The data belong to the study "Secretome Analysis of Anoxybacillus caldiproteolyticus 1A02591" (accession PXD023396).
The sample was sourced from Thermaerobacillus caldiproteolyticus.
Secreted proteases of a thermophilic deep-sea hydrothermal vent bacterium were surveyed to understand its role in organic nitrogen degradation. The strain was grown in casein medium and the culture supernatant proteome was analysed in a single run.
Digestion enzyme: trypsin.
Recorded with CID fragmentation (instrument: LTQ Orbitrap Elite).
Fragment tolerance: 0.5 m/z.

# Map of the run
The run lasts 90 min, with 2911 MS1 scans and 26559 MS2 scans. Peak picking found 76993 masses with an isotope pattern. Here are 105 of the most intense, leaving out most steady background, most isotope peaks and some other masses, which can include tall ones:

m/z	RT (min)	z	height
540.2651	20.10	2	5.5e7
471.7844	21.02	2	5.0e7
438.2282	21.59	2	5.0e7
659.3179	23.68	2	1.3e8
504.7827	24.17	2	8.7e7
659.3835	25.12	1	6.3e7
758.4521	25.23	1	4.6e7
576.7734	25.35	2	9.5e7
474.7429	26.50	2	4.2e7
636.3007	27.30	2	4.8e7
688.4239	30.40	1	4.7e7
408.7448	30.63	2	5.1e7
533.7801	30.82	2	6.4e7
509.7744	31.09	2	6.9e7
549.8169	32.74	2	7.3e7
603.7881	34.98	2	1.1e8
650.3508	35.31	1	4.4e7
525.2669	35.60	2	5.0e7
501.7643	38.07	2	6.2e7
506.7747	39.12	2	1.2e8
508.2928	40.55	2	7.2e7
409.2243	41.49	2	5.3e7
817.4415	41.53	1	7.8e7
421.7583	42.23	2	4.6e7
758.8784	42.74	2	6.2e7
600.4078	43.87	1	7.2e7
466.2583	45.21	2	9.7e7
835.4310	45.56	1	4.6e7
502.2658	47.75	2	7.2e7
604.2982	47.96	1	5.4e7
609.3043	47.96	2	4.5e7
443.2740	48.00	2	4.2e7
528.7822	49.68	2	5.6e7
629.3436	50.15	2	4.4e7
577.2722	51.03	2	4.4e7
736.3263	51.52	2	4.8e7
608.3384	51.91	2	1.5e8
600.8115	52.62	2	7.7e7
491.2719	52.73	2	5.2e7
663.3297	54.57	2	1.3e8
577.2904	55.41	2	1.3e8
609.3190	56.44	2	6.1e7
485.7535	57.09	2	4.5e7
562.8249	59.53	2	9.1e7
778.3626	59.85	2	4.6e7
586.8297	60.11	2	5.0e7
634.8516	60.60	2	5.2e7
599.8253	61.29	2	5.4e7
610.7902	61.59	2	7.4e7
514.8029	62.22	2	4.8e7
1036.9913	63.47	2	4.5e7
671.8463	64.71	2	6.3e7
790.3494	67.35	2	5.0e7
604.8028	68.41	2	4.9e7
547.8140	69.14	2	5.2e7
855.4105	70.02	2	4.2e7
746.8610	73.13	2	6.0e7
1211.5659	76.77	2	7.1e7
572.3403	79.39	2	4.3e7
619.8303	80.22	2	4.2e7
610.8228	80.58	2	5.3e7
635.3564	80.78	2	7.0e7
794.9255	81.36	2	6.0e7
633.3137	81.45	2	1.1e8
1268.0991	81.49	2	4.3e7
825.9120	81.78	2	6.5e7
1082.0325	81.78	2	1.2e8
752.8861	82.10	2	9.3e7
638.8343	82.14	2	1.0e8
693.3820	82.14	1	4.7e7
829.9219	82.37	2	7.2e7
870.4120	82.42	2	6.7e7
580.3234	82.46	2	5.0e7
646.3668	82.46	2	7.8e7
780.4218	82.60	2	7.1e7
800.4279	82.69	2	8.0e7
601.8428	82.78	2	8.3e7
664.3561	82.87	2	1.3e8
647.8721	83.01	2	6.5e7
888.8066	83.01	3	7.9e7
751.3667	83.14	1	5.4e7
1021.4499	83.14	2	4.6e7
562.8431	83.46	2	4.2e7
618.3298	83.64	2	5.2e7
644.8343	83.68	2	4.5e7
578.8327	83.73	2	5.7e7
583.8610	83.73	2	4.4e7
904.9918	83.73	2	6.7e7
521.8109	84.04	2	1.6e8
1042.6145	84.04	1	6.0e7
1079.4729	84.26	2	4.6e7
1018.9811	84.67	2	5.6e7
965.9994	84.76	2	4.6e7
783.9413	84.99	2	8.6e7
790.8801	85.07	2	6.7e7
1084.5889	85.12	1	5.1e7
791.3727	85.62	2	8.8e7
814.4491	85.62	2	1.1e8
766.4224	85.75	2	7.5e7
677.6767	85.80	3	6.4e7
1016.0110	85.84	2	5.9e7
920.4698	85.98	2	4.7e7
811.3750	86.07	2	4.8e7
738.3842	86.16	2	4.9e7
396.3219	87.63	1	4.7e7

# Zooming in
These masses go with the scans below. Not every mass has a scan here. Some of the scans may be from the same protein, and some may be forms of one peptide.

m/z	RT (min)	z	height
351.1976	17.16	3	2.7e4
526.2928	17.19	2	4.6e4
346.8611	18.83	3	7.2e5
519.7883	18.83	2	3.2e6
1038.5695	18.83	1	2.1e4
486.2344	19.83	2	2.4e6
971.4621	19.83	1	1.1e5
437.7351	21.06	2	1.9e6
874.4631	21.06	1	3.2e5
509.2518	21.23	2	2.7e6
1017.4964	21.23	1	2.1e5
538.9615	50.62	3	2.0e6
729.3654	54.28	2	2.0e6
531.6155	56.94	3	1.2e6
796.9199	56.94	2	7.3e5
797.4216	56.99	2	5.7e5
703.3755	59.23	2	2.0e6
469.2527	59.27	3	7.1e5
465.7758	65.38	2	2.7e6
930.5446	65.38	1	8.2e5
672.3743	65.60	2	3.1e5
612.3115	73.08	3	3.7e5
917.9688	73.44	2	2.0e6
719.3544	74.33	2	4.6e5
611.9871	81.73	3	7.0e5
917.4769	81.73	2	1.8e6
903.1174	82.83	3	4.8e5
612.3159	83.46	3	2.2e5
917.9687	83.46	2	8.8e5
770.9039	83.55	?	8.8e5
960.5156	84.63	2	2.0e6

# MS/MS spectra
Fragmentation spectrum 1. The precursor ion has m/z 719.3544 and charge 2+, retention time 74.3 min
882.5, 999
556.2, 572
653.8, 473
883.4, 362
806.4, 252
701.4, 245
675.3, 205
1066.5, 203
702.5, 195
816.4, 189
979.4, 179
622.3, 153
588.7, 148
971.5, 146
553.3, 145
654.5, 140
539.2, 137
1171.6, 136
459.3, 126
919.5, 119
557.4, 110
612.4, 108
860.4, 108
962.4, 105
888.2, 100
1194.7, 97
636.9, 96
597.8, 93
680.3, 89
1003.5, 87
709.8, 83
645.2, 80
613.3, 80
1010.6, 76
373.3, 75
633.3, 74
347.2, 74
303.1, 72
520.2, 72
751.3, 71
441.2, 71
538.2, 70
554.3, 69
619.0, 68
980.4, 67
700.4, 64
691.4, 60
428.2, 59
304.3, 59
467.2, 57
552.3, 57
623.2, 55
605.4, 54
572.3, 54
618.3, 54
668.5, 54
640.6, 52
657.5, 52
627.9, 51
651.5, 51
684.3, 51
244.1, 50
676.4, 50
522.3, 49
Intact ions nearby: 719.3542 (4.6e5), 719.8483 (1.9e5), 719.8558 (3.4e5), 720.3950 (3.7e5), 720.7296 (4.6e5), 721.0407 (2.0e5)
Matched peaks: 428.2 [b4], 441.2 [y4-H2O], 459.3 [y4], 538.2 [b5-H2O], 539.2 [b5-NH3], 556.2 [b5], 557.4 [b5 isotope], 622.3 [y5], 623.2 [y5 isotope], 816.4 [b7], 882.5 [y7], 883.4 [y7 isotope], 962.4 [b8-NH3], 979.4 [b8], 980.4 [b8 isotope], 1010.6 [y8]
Match: LANEQPYYQQAL - fairly high
Source protein: SIMPL domain-containing protein (HNR31_001967, A0A7V9Z709, Thermaerobacillus caldiproteolyticus)

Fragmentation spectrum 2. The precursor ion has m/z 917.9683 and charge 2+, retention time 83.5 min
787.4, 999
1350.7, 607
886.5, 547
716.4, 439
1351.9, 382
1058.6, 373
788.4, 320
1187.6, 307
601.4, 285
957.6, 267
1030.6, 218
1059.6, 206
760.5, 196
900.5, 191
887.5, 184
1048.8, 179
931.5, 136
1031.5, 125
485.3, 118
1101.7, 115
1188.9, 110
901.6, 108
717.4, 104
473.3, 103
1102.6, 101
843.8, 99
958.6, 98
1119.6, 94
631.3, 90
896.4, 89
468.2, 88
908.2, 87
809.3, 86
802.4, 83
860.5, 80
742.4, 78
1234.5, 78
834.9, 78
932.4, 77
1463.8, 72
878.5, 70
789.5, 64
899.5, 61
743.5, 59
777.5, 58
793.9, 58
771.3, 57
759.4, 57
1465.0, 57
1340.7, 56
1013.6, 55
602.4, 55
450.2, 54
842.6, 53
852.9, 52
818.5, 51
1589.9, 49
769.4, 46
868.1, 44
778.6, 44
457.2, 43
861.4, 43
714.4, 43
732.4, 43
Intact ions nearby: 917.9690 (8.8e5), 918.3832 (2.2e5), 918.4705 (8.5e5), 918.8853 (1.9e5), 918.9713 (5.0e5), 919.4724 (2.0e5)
Matched peaks: 457.2 [a5], 468.2 [b5-NH3], 473.3 [y4], 485.3 [b5], 601.4 [y6], 602.4 [y6 isotope], 631.3 [b6-NH3], 716.4 [y7], 717.4 [y7 isotope], 732.4 [y14++], 759.4 [b7-H2O], 760.5 [b7-NH3], 769.4 [y8-H2O], 777.5 [b7], 787.4 [y8], 788.4 [y8 isotope], 860.5 [b8-H2O], 878.5 [b8], 886.5 [y9], 887.5 [y9 isotope], 931.5 [b9-H2O], 957.6 [y10], 958.6 [y10 isotope], 1030.6 [b10-H2O], 1058.6 [y11], 1059.6 [y11 isotope], 1101.7 [b11-H2O], 1102.6 [b11-H2O isotope], 1119.6 [b11], 1187.6 [y12], 1234.5 [b12], 1350.7 [y13], 1351.9 [y13 isotope], 1463.8 [y14], 1465.0 [y14 isotope], 1589.9 [b16]
Match: TVGNIYETAVAN(deam)GANIAR - high
Source protein: SIMPL domain-containing protein (HNR31_001967, A0A7V9Z709, Thermaerobacillus caldiproteolyticus)

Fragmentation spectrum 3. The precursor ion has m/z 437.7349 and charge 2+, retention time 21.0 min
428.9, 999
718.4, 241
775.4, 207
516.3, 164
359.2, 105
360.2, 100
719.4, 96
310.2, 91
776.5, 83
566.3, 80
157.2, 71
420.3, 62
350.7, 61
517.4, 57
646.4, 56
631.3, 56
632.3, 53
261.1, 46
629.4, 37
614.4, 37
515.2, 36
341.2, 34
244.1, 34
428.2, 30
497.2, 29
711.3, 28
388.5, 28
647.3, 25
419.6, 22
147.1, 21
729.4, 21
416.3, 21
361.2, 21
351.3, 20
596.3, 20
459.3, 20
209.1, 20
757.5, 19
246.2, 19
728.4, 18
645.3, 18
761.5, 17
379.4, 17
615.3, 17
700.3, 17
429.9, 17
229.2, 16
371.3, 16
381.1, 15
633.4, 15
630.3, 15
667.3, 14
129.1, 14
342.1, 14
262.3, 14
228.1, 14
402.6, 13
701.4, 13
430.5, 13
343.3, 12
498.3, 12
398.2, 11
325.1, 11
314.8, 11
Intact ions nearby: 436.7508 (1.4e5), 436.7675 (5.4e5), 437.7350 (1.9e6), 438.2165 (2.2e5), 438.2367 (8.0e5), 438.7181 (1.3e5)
Matched peaks: 147.1 [y1], 157.2 [b2], 261.1 [y2], 341.2 [b4-H2O], 359.2 [b4], 416.3 [b5], 428.9 [prec-H2O++], 497.2 [b6-H2O], 515.2 [b6], 516.3 [y5], 517.4 [y5 isotope], 631.3 [y6], 711.3 [b8-NH3], 718.4 [y7], 719.4 [y7 isotope], 775.4 [y8], 776.5 [y8 isotope]
Match: VGSDGVVNK - high
Source protein: S-ribosylhomocysteine lyase (luxS, A0A7V9Z4H5, Thermaerobacillus caldiproteolyticus)

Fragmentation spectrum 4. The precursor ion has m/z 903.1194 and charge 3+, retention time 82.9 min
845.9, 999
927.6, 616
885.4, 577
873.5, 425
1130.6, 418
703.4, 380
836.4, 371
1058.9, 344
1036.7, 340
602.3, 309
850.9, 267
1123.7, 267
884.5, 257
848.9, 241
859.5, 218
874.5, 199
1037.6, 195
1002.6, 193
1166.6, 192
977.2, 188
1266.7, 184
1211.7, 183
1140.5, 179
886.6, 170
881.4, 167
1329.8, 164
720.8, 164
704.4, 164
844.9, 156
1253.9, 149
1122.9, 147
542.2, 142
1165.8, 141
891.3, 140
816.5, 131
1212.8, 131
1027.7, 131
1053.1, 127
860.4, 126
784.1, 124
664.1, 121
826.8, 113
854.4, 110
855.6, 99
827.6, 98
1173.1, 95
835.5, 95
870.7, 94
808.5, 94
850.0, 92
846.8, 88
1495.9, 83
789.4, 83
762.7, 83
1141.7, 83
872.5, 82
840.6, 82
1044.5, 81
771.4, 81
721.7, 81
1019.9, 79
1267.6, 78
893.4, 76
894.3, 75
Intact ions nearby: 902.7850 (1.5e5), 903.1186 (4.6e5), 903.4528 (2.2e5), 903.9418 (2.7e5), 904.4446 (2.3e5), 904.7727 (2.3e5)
Matched peaks: no assignments
Match: unidentified

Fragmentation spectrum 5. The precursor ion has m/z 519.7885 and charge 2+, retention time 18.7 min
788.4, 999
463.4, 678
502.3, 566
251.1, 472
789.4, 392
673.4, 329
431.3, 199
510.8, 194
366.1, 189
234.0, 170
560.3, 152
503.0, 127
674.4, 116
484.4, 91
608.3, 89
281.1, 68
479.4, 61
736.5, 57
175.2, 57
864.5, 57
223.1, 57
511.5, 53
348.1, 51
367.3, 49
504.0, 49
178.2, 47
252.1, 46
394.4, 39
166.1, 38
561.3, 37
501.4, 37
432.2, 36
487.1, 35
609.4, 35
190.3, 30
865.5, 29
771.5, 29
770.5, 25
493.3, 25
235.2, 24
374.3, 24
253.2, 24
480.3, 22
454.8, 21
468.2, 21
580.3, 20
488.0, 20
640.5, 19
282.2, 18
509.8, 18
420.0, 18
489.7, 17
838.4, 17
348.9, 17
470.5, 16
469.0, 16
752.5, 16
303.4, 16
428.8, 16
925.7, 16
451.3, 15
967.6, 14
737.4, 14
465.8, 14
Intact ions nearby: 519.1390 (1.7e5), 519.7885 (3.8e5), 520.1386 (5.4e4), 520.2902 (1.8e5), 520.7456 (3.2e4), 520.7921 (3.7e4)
Matched peaks: 175.2 [y1], 223.1 [a2], 251.1 [b2], 348.1 [b3-H2O], 366.1 [b3], 367.3 [b3 isotope], 374.3 [y3], 431.3 [y4], 432.2 [y4 isotope], 463.4 [y8++], 510.8 [prec-H2O++], 560.3 [y5], 561.3 [y5 isotope], 608.3 [b5], 609.4 [b5 isotope], 673.4 [y6], 674.4 [y6 isotope], 736.5 [b7], 737.4 [b7 isotope], 770.5 [y7-H2O], 788.4 [y7], 789.4 [y7 isotope], 864.5 [b8], 865.5 [b8 isotope]
Match: LHDLEGAKR - high
Source protein: S-ribosylhomocysteine lyase (luxS, A0A7V9Z4H5, Thermaerobacillus caldiproteolyticus)

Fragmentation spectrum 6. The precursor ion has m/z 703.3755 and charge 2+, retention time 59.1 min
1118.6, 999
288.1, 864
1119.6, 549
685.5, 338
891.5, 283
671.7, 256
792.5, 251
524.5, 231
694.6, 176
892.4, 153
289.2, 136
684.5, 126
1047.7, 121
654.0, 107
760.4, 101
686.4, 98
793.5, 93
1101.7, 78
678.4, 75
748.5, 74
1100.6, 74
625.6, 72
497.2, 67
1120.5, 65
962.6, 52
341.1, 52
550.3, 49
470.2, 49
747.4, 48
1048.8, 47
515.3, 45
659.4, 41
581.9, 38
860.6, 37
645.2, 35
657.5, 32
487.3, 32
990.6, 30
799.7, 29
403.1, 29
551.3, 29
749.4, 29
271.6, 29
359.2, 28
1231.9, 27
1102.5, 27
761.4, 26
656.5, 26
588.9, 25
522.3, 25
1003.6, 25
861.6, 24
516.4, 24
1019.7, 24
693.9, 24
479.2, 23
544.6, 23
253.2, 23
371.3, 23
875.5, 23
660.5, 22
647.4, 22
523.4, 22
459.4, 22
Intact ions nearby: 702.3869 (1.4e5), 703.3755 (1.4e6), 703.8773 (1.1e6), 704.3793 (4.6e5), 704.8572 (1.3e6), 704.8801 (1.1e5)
Against scan 3, this peptide measures about 531.28 Da heavier. The peaks in common include scan 3's b4 and b6. Shifted by that mass: that scan's y1 to 678.4 (y5 here), y2 to 792.5 (y6 here), y5 to 1047.7 (y9 here).
Matched peaks: 288.1 [y2], 341.1 [b4-H2O], 359.2 [b4], 403.1 [y3], 497.2 [b6-H2O], 515.3 [b6], 524.5 [y9++], 550.3 [y4], 581.9 [y10++], 654.0 [y12++], 678.4 [y5], 694.6 [prec-H2O++], 792.5 [y6], 793.5 [y6 isotope], 891.5 [y7], 892.4 [y7 isotope], 990.6 [y8], 1003.6 [b10], 1047.7 [y9], 1048.8 [y9 isotope], 1100.6 [b11-H2O], 1118.6 [b11], 1119.6 [b11 isotope]
Match: VGSDGVVNKFDIR - high
Source protein: S-ribosylhomocysteine lyase (luxS, A0A7V9Z4H5, Thermaerobacillus caldiproteolyticus)

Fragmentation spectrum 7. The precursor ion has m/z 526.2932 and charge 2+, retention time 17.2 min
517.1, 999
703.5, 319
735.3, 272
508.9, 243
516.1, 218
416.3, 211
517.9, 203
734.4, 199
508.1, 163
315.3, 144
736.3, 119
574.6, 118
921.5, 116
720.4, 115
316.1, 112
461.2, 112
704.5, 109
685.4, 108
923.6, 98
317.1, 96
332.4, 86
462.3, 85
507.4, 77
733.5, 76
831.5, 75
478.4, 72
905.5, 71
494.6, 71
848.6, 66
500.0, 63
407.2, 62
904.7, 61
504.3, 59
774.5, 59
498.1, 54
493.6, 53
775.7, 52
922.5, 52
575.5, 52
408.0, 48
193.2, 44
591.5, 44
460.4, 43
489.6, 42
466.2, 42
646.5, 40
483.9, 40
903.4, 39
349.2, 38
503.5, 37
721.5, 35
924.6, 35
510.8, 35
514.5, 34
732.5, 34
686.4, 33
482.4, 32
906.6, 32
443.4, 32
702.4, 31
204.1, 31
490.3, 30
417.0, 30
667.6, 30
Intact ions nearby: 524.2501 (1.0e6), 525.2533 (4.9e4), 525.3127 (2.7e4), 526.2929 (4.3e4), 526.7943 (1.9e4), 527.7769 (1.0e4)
Matched peaks: 193.2 [a2], 315.3 [y3-NH3], 332.4 [y3], 349.2 [b3], 460.4 [b4-H2O], 461.2 [y4 or b4-NH3], 478.4 [b4], 517.1 [prec-H2O++], 574.6 [y5], 575.5 [y5 isotope], 591.5 [b5], 685.4 [y6-H2O], 702.4 [b6-H2O], 703.5 [y6], 704.5 [y6 isotope], 720.4 [b6], 721.5 [b6 isotope], 848.6 [b7], 905.5 [b8], 906.6 [b8 isotope]
Match: GYKEIEKGK - high
Source protein: Uncharacterized protein (HNR31_003097, A0A7V9Z916, Thermaerobacillus caldiproteolyticus)

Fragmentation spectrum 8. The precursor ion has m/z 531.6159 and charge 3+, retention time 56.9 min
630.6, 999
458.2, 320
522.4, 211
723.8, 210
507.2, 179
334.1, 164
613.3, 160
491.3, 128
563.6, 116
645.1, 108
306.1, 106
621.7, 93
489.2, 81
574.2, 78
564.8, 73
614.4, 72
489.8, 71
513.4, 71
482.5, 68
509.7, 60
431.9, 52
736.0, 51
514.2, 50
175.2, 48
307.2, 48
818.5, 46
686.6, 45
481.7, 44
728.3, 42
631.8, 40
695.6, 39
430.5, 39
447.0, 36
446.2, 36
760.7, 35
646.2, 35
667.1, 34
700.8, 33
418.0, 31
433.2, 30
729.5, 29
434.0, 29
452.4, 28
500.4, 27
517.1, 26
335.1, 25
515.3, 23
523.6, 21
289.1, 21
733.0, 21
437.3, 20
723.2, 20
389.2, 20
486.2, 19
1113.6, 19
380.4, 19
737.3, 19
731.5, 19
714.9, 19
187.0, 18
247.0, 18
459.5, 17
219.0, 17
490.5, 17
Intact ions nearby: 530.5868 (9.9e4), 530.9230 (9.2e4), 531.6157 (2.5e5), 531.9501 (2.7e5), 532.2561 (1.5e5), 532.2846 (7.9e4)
Matched peaks: 306.1 [a2], 334.1 [b2], 621.7 [y10-H2O++ or y10-NH3++], 630.6 [y10++], 723.8 [b11++ or y11++]
Match: FWLEQDKEELKK - high
Source protein: S-ribosylhomocysteine lyase (luxS, A0A7V9Z4H5, Thermaerobacillus caldiproteolyticus)

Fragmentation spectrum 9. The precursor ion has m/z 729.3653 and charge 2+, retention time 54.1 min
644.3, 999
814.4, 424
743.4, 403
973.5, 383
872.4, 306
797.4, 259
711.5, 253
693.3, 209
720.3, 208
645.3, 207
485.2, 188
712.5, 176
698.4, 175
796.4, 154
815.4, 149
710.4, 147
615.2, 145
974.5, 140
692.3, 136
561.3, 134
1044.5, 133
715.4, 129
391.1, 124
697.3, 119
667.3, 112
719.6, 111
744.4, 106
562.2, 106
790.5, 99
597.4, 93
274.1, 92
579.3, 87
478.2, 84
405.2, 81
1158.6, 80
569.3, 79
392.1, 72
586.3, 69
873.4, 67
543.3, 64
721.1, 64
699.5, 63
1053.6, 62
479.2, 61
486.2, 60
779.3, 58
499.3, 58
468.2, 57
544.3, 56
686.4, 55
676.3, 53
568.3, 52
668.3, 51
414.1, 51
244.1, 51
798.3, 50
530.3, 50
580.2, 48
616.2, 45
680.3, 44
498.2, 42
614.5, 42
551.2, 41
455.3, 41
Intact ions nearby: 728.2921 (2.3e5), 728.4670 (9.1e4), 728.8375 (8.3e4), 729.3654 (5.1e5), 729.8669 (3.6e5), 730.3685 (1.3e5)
Matched peaks: 405.2 [y3], 414.1 [b4], 468.2 [b5-NH3], 485.2 [b5], 486.2 [b5 isotope], 530.3 [y5-NH3], 568.3 [b6-H2O], 569.3 [b6-NH3], 586.3 [b6], 644.3 [y6], 645.3 [y6 isotope], 697.3 [b7-H2O], 698.4 [b7-NH3], 699.5 [b7-NH3 isotope], 715.4 [b7], 720.3 [prec-H2O++], 743.4 [y7], 744.4 [y7 isotope], 796.4 [b8-H2O], 797.4 [b8-NH3], 798.3 [b8-NH3 isotope], 814.4 [b8], 815.4 [b8 isotope], 872.4 [y8], 873.4 [y8 isotope], 973.5 [y9], 974.5 [y9 isotope], 1044.5 [y10], 1053.6 [b11], 1158.6 [y11]
Match: DALNATEVPAATER - high
Source protein: S-ribosylhomocysteine lyase (luxS, A0A7V9Z4H5, Thermaerobacillus caldiproteolyticus)

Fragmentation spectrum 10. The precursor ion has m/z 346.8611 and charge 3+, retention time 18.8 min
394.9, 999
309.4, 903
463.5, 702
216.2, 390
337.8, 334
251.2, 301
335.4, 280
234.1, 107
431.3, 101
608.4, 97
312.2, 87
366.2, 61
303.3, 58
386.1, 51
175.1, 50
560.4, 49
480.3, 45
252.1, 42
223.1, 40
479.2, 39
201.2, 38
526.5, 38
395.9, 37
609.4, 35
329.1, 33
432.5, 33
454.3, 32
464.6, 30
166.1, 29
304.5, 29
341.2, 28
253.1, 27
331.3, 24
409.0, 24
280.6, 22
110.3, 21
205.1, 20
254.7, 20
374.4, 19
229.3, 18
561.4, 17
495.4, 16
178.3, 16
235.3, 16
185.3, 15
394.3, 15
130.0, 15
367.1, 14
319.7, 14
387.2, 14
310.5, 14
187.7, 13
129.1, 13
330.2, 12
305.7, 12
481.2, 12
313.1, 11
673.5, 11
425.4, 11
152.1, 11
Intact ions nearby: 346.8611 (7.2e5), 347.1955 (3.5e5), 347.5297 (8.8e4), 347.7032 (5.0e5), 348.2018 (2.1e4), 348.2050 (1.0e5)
The same neutral mass as scan 5, in a different charge state and at about the same time. Shared peaks include that scan's b2, b3, b5, y1, y4, y5 and y8++.
Matched peaks: 175.1 [y1], 216.2 [y4++], 223.1 [a2], 234.1 [b2-NH3], 251.2 [b2], 280.6 [y5++], 303.3 [y2], 309.4 [y8+++], 366.2 [b3], 367.1 [b3 isotope], 394.9 [y7++], 431.3 [y4], 432.5 [y4 isotope], 463.5 [y8++], 560.4 [y5], 561.4 [y5 isotope], 608.4 [b5], 609.4 [b5 isotope]
Match: LHDLEGAKR - high
Source protein: S-ribosylhomocysteine lyase (luxS, A0A7V9Z4H5, Thermaerobacillus caldiproteolyticus)

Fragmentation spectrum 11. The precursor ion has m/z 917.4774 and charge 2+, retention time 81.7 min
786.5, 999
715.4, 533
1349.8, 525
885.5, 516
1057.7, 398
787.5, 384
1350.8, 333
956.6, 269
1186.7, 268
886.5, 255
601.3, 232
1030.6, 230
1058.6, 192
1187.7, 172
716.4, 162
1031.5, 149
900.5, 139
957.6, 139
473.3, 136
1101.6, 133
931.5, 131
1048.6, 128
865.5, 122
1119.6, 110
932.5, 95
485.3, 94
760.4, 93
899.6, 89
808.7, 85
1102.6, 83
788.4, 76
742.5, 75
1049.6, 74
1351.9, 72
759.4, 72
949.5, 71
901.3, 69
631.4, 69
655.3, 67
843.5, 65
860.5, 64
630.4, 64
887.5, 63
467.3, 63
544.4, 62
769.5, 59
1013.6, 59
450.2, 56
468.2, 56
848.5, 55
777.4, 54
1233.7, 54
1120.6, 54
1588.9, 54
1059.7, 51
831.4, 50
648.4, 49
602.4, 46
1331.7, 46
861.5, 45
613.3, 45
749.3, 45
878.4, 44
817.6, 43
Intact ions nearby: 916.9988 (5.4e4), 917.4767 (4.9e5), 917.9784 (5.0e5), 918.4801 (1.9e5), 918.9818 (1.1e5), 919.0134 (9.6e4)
Relative to scan 2, this peptide measures about 0.98 Da lighter. Recurring here: that scan's b5, b7, b8, b11, y4 and y6.
Matched peaks: 467.3 [b5-H2O], 473.3 [y4], 485.3 [b5], 544.4 [y5], 601.3 [y6], 602.4 [y6 isotope], 630.4 [b6-H2O], 631.4 [b6-NH3], 648.4 [b6], 715.4 [y7], 716.4 [y7 isotope], 759.4 [b7-H2O], 760.4 [b7-NH3], 769.5 [y8-NH3], 777.4 [b7], 786.5 [y8], 787.5 [y8 isotope], 808.7 [y16-H2O++], 817.6 [y16++], 860.5 [b8-H2O], 878.4 [b8], 885.5 [y9], 886.5 [y9 isotope], 931.5 [b9-H2O], 949.5 [b9], 956.6 [y10], 957.6 [y10 isotope], 1030.6 [b10-H2O], 1048.6 [b10], 1049.6 [b10 isotope], 1057.7 [y11], 1058.6 [y11 isotope], 1101.6 [b11-H2O], 1119.6 [b11], 1120.6 [b11 isotope], 1186.7 [y12], 1187.7 [y12 isotope], 1233.7 [b12], 1331.7 [y13-H2O], 1349.8 [y13], 1350.8 [y13 isotope], 1588.9 [b16]
Match: TVGNIYETAVANGANIAR - high
Source protein: SIMPL domain-containing protein (HNR31_001967, A0A7V9Z709, Thermaerobacillus caldiproteolyticus)

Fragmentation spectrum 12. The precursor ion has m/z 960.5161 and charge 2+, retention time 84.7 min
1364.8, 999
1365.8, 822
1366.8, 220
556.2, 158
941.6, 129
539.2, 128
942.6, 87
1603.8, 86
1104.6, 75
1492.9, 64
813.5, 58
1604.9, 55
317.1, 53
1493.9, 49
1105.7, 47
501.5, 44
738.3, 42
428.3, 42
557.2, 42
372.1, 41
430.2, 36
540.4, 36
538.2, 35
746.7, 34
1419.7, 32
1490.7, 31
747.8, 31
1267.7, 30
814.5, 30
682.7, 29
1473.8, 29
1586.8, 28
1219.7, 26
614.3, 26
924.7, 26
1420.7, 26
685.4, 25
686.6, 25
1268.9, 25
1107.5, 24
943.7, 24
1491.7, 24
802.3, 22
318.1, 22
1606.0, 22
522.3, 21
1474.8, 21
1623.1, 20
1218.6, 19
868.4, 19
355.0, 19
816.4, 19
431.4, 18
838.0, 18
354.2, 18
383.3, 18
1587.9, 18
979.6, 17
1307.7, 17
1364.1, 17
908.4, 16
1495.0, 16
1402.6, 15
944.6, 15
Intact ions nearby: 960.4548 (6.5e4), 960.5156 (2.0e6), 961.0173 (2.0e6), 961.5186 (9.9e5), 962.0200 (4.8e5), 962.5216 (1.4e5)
Compared with scan 1, this peptide measures about 482.32 Da heavier. Shared peaks include that scan's b4, b5 and b7. Shifted by that mass: scan 1's y4 to 941.6 (y9 here), y5 to 1104.6 (y10 here), y7 to 1364.8 (y12 here), y8 to 1492.9 (y13 here).
Matched peaks: 317.1 [y3], 428.3 [b4], 430.2 [y4], 501.5 [y5], 538.2 [b5-H2O], 539.2 [b5-NH3], 556.2 [b5], 557.2 [b5 isotope], 685.4 [y7], 813.5 [y8], 814.5 [y8 isotope], 816.4 [b7], 941.6 [y9], 942.6 [y9 isotope], 1104.6 [y10], 1105.7 [y10 isotope], 1107.5 [b9], 1218.6 [b10-NH3], 1267.7 [y11], 1268.9 [y11 isotope], 1364.8 [y12], 1365.8 [y12 isotope], 1402.6 [b12-NH3], 1419.7 [b12], 1420.7 [b12 isotope], 1473.8 [b13-NH3], 1490.7 [b13], 1491.7 [b13 isotope], 1492.9 [y13], 1493.9 [y13 isotope], 1586.8 [b14-NH3], 1587.9 [b14-NH3 isotope], 1603.8 [b14]
Match: LANEQPYYQQALAIAVK - high
Source protein: SIMPL domain-containing protein (HNR31_001967, A0A7V9Z709, Thermaerobacillus caldiproteolyticus)

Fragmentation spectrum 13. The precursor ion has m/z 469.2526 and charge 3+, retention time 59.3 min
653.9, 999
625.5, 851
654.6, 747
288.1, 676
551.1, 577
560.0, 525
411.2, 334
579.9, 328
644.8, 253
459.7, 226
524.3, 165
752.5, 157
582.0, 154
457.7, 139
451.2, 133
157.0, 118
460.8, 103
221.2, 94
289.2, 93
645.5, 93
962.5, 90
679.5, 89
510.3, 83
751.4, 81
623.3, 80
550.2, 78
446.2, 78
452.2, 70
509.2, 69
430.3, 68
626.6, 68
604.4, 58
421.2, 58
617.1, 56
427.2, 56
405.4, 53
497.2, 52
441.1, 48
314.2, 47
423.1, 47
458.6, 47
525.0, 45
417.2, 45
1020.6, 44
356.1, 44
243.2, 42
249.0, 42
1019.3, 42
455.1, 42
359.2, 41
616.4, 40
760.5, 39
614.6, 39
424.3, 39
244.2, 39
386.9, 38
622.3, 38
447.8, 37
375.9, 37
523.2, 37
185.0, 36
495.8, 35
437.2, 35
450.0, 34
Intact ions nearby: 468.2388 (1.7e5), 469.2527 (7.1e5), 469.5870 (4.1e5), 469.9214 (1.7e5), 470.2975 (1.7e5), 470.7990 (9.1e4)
The same neutral mass as scan 6, in a different charge state and at about the same time. The peaks in common include scan 6's b4, y2, y4, y9++, y10++ and y12++.
Matched peaks: 157.0 [b2], 288.1 [y2], 359.2 [b4], 446.2 [y7++], 495.8 [y8++], 524.3 [y9++], 550.2 [y4], 560.0 [b11++], 582.0 [y10++], 625.5 [y11++], 644.8 [y12-H2O++], 653.9 [y12++]
Match: VGSDGVVNKFDIR - high
Source protein: S-ribosylhomocysteine lyase (luxS, A0A7V9Z4H5, Thermaerobacillus caldiproteolyticus)

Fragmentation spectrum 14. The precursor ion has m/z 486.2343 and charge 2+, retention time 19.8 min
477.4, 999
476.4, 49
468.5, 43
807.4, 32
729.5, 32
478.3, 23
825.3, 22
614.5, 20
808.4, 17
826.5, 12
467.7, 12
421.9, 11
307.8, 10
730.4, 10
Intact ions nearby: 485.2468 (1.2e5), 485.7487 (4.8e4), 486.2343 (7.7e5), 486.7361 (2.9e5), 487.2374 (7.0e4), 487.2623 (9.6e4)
Matched peaks: 614.5 [y5], 729.5 [y6], 730.4 [y6 isotope], 807.4 [b7-H2O], 808.4 [b7-H2O isotope]
Match: ELDHC(cam)AVK - high
Source protein: S-ribosylhomocysteine lyase (luxS, A0A7V9Z4H5, Thermaerobacillus caldiproteolyticus)

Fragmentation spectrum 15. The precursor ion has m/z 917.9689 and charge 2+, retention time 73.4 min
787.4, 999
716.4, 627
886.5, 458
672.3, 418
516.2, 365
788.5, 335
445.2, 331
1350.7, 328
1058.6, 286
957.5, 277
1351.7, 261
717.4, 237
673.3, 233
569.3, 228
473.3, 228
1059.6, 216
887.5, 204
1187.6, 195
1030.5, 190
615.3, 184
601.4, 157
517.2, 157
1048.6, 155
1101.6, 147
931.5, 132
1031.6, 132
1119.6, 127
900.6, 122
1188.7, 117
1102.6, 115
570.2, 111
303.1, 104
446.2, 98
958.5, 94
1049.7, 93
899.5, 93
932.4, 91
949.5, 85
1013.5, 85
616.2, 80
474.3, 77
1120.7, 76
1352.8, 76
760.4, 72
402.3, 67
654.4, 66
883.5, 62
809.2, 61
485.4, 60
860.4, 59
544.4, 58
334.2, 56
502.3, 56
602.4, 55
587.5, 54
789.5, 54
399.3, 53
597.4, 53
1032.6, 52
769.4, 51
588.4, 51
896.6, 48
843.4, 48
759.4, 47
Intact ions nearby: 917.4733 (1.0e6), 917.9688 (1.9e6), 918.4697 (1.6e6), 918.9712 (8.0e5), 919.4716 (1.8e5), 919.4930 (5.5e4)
Same precursor as scan 2, but 10 min earlier. Recurring here: scan 2's y6, y7, y8, y9, y10, y11, y12 and y13.
Matched peaks: 473.3 [y4], 474.3 [y4 isotope], 485.4 [b5], 544.4 [y5], 601.4 [y6], 602.4 [y6 isotope], 716.4 [y7], 717.4 [y7 isotope], 759.4 [b7-H2O], 760.4 [b7-NH3], 769.4 [y8-H2O], 787.4 [y8], 788.5 [y8 isotope], 860.4 [b8-H2O], 886.5 [y9], 887.5 [y9 isotope], 931.5 [b9-H2O], 949.5 [b9], 957.5 [y10], 958.5 [y10 isotope], 1030.5 [b10-H2O], 1048.6 [b10], 1049.7 [b10 isotope], 1058.6 [y11], 1059.6 [y11 isotope], 1101.6 [b11-H2O], 1102.6 [b11-H2O isotope], 1119.6 [b11], 1120.7 [b11 isotope], 1187.6 [y12], 1188.7 [y12 isotope], 1350.7 [y13], 1351.7 [y13 isotope]
Match: TVGNIYETAVAN(deam)GANIAR - fairly high
Source protein: SIMPL domain-containing protein (HNR31_001967, A0A7V9Z709, Thermaerobacillus caldiproteolyticus)

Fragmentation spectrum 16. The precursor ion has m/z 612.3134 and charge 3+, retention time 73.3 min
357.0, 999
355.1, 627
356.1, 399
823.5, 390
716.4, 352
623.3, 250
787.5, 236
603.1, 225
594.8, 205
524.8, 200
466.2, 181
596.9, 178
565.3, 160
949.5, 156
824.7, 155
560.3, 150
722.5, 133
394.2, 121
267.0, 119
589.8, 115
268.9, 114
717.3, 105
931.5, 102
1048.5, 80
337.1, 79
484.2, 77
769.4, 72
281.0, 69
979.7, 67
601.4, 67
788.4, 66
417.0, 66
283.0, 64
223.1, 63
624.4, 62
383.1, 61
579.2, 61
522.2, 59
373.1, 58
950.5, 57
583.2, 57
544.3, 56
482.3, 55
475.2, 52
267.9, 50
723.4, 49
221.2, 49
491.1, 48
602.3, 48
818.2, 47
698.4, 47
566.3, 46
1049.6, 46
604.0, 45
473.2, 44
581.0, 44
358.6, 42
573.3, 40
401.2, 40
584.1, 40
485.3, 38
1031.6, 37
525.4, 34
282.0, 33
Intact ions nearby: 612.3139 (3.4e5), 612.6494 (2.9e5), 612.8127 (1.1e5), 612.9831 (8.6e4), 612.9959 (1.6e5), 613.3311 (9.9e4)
Same neutral mass as scan 2, in a different charge state, but 10 min earlier. The peaks in common include scan 2's y4, y6, y7 and y8.
Matched peaks: 355.1 [b4-NH3], 394.2 [y8++], 466.2 [b9-H2O++], 473.2 [y4], 475.2 [b9++], 524.8 [b10++], 544.3 [y5], 560.3 [b11++], 594.8 [y12++], 601.4 [y6], 716.4 [y7], 717.3 [y7 isotope], 769.4 [y8-H2O], 787.5 [y8], 788.4 [y8 isotope], 931.5 [b9-H2O], 949.5 [b9], 950.5 [b9 isotope], 1048.5 [b10], 1049.6 [b10 isotope]
Match: TVGNIYETAVAN(deam)GANIAR - high
Source protein: SIMPL domain-containing protein (HNR31_001967, A0A7V9Z709, Thermaerobacillus caldiproteolyticus)

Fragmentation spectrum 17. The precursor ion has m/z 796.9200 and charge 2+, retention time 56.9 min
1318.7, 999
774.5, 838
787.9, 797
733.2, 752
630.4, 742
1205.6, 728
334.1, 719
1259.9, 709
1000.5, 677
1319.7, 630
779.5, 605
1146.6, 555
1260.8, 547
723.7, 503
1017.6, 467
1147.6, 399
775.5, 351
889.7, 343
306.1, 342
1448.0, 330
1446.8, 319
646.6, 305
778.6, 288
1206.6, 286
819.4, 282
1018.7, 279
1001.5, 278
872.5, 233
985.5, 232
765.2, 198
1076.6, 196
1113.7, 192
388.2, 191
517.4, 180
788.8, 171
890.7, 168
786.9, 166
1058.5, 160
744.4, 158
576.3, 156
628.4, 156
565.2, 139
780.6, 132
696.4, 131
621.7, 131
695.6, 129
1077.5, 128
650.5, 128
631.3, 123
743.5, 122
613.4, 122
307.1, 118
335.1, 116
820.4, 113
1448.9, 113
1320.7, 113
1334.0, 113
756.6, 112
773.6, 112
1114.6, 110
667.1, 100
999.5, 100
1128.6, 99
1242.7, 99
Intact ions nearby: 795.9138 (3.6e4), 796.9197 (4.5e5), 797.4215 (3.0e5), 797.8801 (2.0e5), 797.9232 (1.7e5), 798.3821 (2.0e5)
Matched peaks: 306.1 [a2], 334.1 [b2], 388.2 [y3], 517.4 [y4], 576.3 [b4], 628.4 [y5-H2O], 630.4 [y10++], 646.6 [y5], 723.7 [y11++], 774.5 [y6], 775.5 [y6 isotope], 787.9 [prec-H2O++], 819.4 [b6], 820.4 [b6 isotope], 872.5 [y7-NH3], 889.7 [y7], 890.7 [y7 isotope], 999.5 [y8-H2O], 1017.6 [y8], 1018.7 [y8 isotope], 1058.5 [b8-H2O], 1076.6 [b8], 1077.5 [b8 isotope], 1128.6 [y9-H2O], 1146.6 [y9], 1147.6 [y9 isotope], 1205.6 [b9], 1206.6 [b9 isotope], 1242.7 [y10-NH3], 1259.9 [y10], 1260.8 [y10 isotope], 1318.7 [b10], 1319.7 [b10 isotope], 1446.8 [b11], 1448.0 [b11 isotope]
Match: FWLEQDKEELKK - high
Source protein: S-ribosylhomocysteine lyase (luxS, A0A7V9Z4H5, Thermaerobacillus caldiproteolyticus)

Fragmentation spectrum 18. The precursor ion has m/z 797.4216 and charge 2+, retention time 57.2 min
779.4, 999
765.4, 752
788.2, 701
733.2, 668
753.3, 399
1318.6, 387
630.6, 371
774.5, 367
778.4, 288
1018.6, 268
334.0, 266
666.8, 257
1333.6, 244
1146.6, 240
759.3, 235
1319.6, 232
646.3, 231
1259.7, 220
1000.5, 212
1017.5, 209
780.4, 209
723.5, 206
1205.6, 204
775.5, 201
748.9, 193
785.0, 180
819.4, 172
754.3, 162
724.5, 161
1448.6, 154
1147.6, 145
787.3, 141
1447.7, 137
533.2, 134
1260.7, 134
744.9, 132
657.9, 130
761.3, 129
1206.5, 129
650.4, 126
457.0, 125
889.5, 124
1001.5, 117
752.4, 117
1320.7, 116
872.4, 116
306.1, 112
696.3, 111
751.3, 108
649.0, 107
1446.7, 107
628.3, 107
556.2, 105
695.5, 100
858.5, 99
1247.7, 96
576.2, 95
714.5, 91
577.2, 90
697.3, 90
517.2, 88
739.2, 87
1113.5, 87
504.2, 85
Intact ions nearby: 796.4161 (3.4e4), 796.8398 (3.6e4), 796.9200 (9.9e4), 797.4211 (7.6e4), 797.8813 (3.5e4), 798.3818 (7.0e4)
Matched peaks: 306.1 [a2], 334.0 [b2], 517.2 [y4], 576.2 [b4], 628.3 [y5-H2O], 630.6 [y10++], 646.3 [y5], 723.5 [y11++], 774.5 [y6], 775.5 [y6 isotope], 788.2 [prec-H2O++], 819.4 [b6], 872.4 [y7-NH3], 889.5 [y7], 1000.5 [y8-NH3], 1001.5 [y8-NH3 isotope], 1017.5 [y8], 1146.6 [y9], 1147.6 [y9 isotope], 1205.6 [b9], 1206.5 [b9 isotope], 1259.7 [y10], 1260.7 [y10 isotope], 1318.6 [b10], 1319.6 [b10 isotope], 1446.7 [b11]
Match: FWLEQDKEELKK isolated at M+1 - high
Source protein: S-ribosylhomocysteine lyase (luxS, A0A7V9Z4H5, Thermaerobacillus caldiproteolyticus)

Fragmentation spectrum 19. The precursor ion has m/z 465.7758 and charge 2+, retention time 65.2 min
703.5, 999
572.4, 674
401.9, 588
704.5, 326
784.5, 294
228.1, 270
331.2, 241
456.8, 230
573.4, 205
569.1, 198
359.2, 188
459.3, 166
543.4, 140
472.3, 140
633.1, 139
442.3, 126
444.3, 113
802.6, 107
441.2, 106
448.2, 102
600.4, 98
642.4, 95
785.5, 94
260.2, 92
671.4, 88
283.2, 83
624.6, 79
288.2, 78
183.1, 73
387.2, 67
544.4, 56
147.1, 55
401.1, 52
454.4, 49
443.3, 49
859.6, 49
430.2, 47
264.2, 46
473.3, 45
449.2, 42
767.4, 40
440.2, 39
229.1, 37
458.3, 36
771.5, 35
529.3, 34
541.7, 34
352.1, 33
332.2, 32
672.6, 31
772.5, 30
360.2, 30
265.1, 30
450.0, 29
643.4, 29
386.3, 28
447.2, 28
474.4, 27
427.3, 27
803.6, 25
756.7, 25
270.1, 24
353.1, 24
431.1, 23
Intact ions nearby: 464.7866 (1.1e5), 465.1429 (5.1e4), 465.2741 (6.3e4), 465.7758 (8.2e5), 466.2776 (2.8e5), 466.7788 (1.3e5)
Matched peaks: 147.1 [y1], 228.1 [b3], 260.2 [y2], 331.2 [y3], 359.2 [b4], 360.2 [b4 isotope], 401.9 [y7++], 442.3 [y4-NH3], 443.3 [y4-NH3 isotope], 444.3 [a5], 456.8 [prec-H2O++], 459.3 [y4], 472.3 [b5], 473.3 [b5 isotope], 572.4 [y5], 573.4 [y5 isotope], 600.4 [b6], 671.4 [b7], 672.6 [b7 isotope], 703.5 [y6], 704.5 [y6 isotope], 767.4 [b8-NH3], 784.5 [b8], 802.6 [y7], 803.6 [y7 isotope], 859.6 [y8]
Match: AGVMIQALK - high
Source protein: SIMPL domain-containing protein (HNR31_001967, A0A7V9Z709, Thermaerobacillus caldiproteolyticus)

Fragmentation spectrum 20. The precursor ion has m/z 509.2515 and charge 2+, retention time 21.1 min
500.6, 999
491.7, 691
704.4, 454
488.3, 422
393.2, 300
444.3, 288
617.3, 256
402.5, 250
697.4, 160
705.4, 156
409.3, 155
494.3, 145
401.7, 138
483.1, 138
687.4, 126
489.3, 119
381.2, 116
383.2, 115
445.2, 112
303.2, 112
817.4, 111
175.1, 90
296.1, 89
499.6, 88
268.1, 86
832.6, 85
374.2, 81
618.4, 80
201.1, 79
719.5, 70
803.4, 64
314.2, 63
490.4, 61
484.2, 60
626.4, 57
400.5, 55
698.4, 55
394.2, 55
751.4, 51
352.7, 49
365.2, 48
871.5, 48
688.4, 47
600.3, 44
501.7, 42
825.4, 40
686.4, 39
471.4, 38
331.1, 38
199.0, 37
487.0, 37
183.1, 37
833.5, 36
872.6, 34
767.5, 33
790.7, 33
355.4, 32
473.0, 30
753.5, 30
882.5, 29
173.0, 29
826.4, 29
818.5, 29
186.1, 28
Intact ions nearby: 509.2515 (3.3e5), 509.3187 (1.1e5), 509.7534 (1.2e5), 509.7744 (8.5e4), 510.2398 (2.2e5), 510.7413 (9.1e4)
Matched peaks: 173.0 [a2], 175.1 [y1], 183.1 [b2-H2O], 201.1 [b2], 296.1 [b3-H2O], 303.2 [y2], 314.2 [b3], 352.7 [y6++], 374.2 [y3], 383.2 [b4-H2O], 409.3 [y7++], 488.3 [y4], 489.3 [y4 isotope], 500.6 [prec-H2O++], 600.3 [y5-NH3], 617.3 [y5], 618.4 [y5 isotope], 626.4 [b6-H2O], 686.4 [y6-H2O], 687.4 [a7 or y6-NH3], 697.4 [b7-H2O], 704.4 [y6], 705.4 [y6 isotope], 817.4 [y7], 818.5 [y7 isotope], 825.4 [b8-H2O], 871.5 [y8-NH3], 872.6 [y8-NH3 isotope]
Match: EALSENAQR - high
Source protein: SIMPL domain-containing protein (HNR31_001967, A0A7V9Z709, Thermaerobacillus caldiproteolyticus)

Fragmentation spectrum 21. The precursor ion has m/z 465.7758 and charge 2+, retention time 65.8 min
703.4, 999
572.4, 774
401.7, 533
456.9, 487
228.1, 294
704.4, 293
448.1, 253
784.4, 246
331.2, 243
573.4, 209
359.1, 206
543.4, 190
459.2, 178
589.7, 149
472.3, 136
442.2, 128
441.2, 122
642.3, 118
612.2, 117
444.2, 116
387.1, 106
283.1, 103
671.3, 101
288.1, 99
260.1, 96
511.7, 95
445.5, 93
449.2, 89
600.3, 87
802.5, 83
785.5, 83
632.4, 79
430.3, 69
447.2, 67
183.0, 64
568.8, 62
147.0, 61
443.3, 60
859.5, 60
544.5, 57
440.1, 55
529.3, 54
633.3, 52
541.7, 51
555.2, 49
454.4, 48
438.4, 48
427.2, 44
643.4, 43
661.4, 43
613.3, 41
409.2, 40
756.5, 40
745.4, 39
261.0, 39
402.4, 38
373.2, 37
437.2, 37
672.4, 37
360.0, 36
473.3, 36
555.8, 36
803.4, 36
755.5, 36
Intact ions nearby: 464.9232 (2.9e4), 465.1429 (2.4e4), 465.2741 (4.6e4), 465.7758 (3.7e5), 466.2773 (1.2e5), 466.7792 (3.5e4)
The same precursor as scan 19. Shared peaks include scan 19's y2, y3, y4, y5, y6, y7, y7++ and y8.
Matched peaks: 147.0 [y1], 228.1 [b3], 260.1 [y2], 331.2 [y3], 359.1 [b4], 360.0 [b4 isotope], 401.7 [y7++], 430.3 [y8++], 441.2 [y4-H2O], 442.2 [y4-NH3], 444.2 [a5], 456.9 [prec-H2O++], 459.2 [y4], 472.3 [b5], 473.3 [b5 isotope], 572.4 [y5], 573.4 [y5 isotope], 600.3 [b6], 671.3 [b7], 672.4 [b7 isotope], 703.4 [y6], 704.4 [y6 isotope], 784.4 [b8], 785.5 [b8 isotope], 802.5 [y7], 803.4 [y7 isotope], 859.5 [y8]
Match: AGVMIQALK - high
Source protein: SIMPL domain-containing protein (HNR31_001967, A0A7V9Z709, Thermaerobacillus caldiproteolyticus)

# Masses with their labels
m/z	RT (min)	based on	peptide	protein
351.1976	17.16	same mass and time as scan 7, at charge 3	GYKEIEKGK	Uncharacterized protein (A0A7V9Z916)
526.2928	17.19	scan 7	GYKEIEKGK	Uncharacterized protein (A0A7V9Z916)
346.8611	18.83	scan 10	LHDLEGAKR	luxS
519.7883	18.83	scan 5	LHDLEGAKR	luxS
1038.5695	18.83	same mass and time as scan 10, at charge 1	LHDLEGAKR	luxS
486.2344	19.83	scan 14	ELDHC(cam)AVK	luxS
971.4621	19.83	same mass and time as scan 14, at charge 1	ELDHC(cam)AVK	luxS
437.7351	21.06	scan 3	VGSDGVVNK	luxS
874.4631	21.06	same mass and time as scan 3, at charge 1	VGSDGVVNK	luxS
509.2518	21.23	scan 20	EALSENAQR	SIMPL domain-containing protein (A0A7V9Z709)
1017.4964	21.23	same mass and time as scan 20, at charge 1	EALSENAQR	SIMPL domain-containing protein (A0A7V9Z709)
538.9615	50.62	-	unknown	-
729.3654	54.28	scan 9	DALNATEVPAATER	luxS
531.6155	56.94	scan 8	FWLEQDKEELKK	luxS
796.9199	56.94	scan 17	FWLEQDKEELKK	luxS
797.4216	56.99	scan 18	FWLEQDKEELKK isolated at M+1	luxS
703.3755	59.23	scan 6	VGSDGVVNKFDIR	luxS
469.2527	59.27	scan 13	VGSDGVVNKFDIR	luxS
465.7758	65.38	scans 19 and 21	AGVMIQALK	SIMPL domain-containing protein (A0A7V9Z709)
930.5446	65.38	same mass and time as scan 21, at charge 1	AGVMIQALK	SIMPL domain-containing protein (A0A7V9Z709)
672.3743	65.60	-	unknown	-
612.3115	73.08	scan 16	TVGNIYETAVAN(deam)GANIAR	SIMPL domain-containing protein (A0A7V9Z709)
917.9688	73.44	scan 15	TVGNIYETAVAN(deam)GANIAR	SIMPL domain-containing protein (A0A7V9Z709)
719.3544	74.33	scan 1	LANEQPYYQQAL	SIMPL domain-containing protein (A0A7V9Z709)
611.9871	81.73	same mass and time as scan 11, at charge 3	TVGNIYETAVANGANIAR	SIMPL domain-containing protein (A0A7V9Z709)
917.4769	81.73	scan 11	TVGNIYETAVANGANIAR	SIMPL domain-containing protein (A0A7V9Z709)
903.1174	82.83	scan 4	unknown	-
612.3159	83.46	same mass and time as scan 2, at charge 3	TVGNIYETAVAN(deam)GANIAR	SIMPL domain-containing protein (A0A7V9Z709)
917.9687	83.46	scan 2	TVGNIYETAVAN(deam)GANIAR	SIMPL domain-containing protein (A0A7V9Z709)
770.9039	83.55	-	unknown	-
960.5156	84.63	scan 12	LANEQPYYQQALAIAVK	SIMPL domain-containing protein (A0A7V9Z709)

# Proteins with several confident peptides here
- Scans 1, 2, 11, 12, 15, 16, 19, 20 and 21: 5 peptides of SIMPL domain-containing protein (HNR31_001967, A0A7V9Z709, Thermaerobacillus caldiproteolyticus). These scans cover residues 52-69, 116-133 and 139-155 of its 224 residues.
- Scans 3, 5, 6, 8, 9, 10, 13, 14, 17 and 18: 6 peptides of S-ribosylhomocysteine lyase (luxS, A0A7V9Z4H5, Thermaerobacillus caldiproteolyticus). These scans cover residues 8-15, 27-39, 111-124, 131-139 and 143-154 of its 157 residues.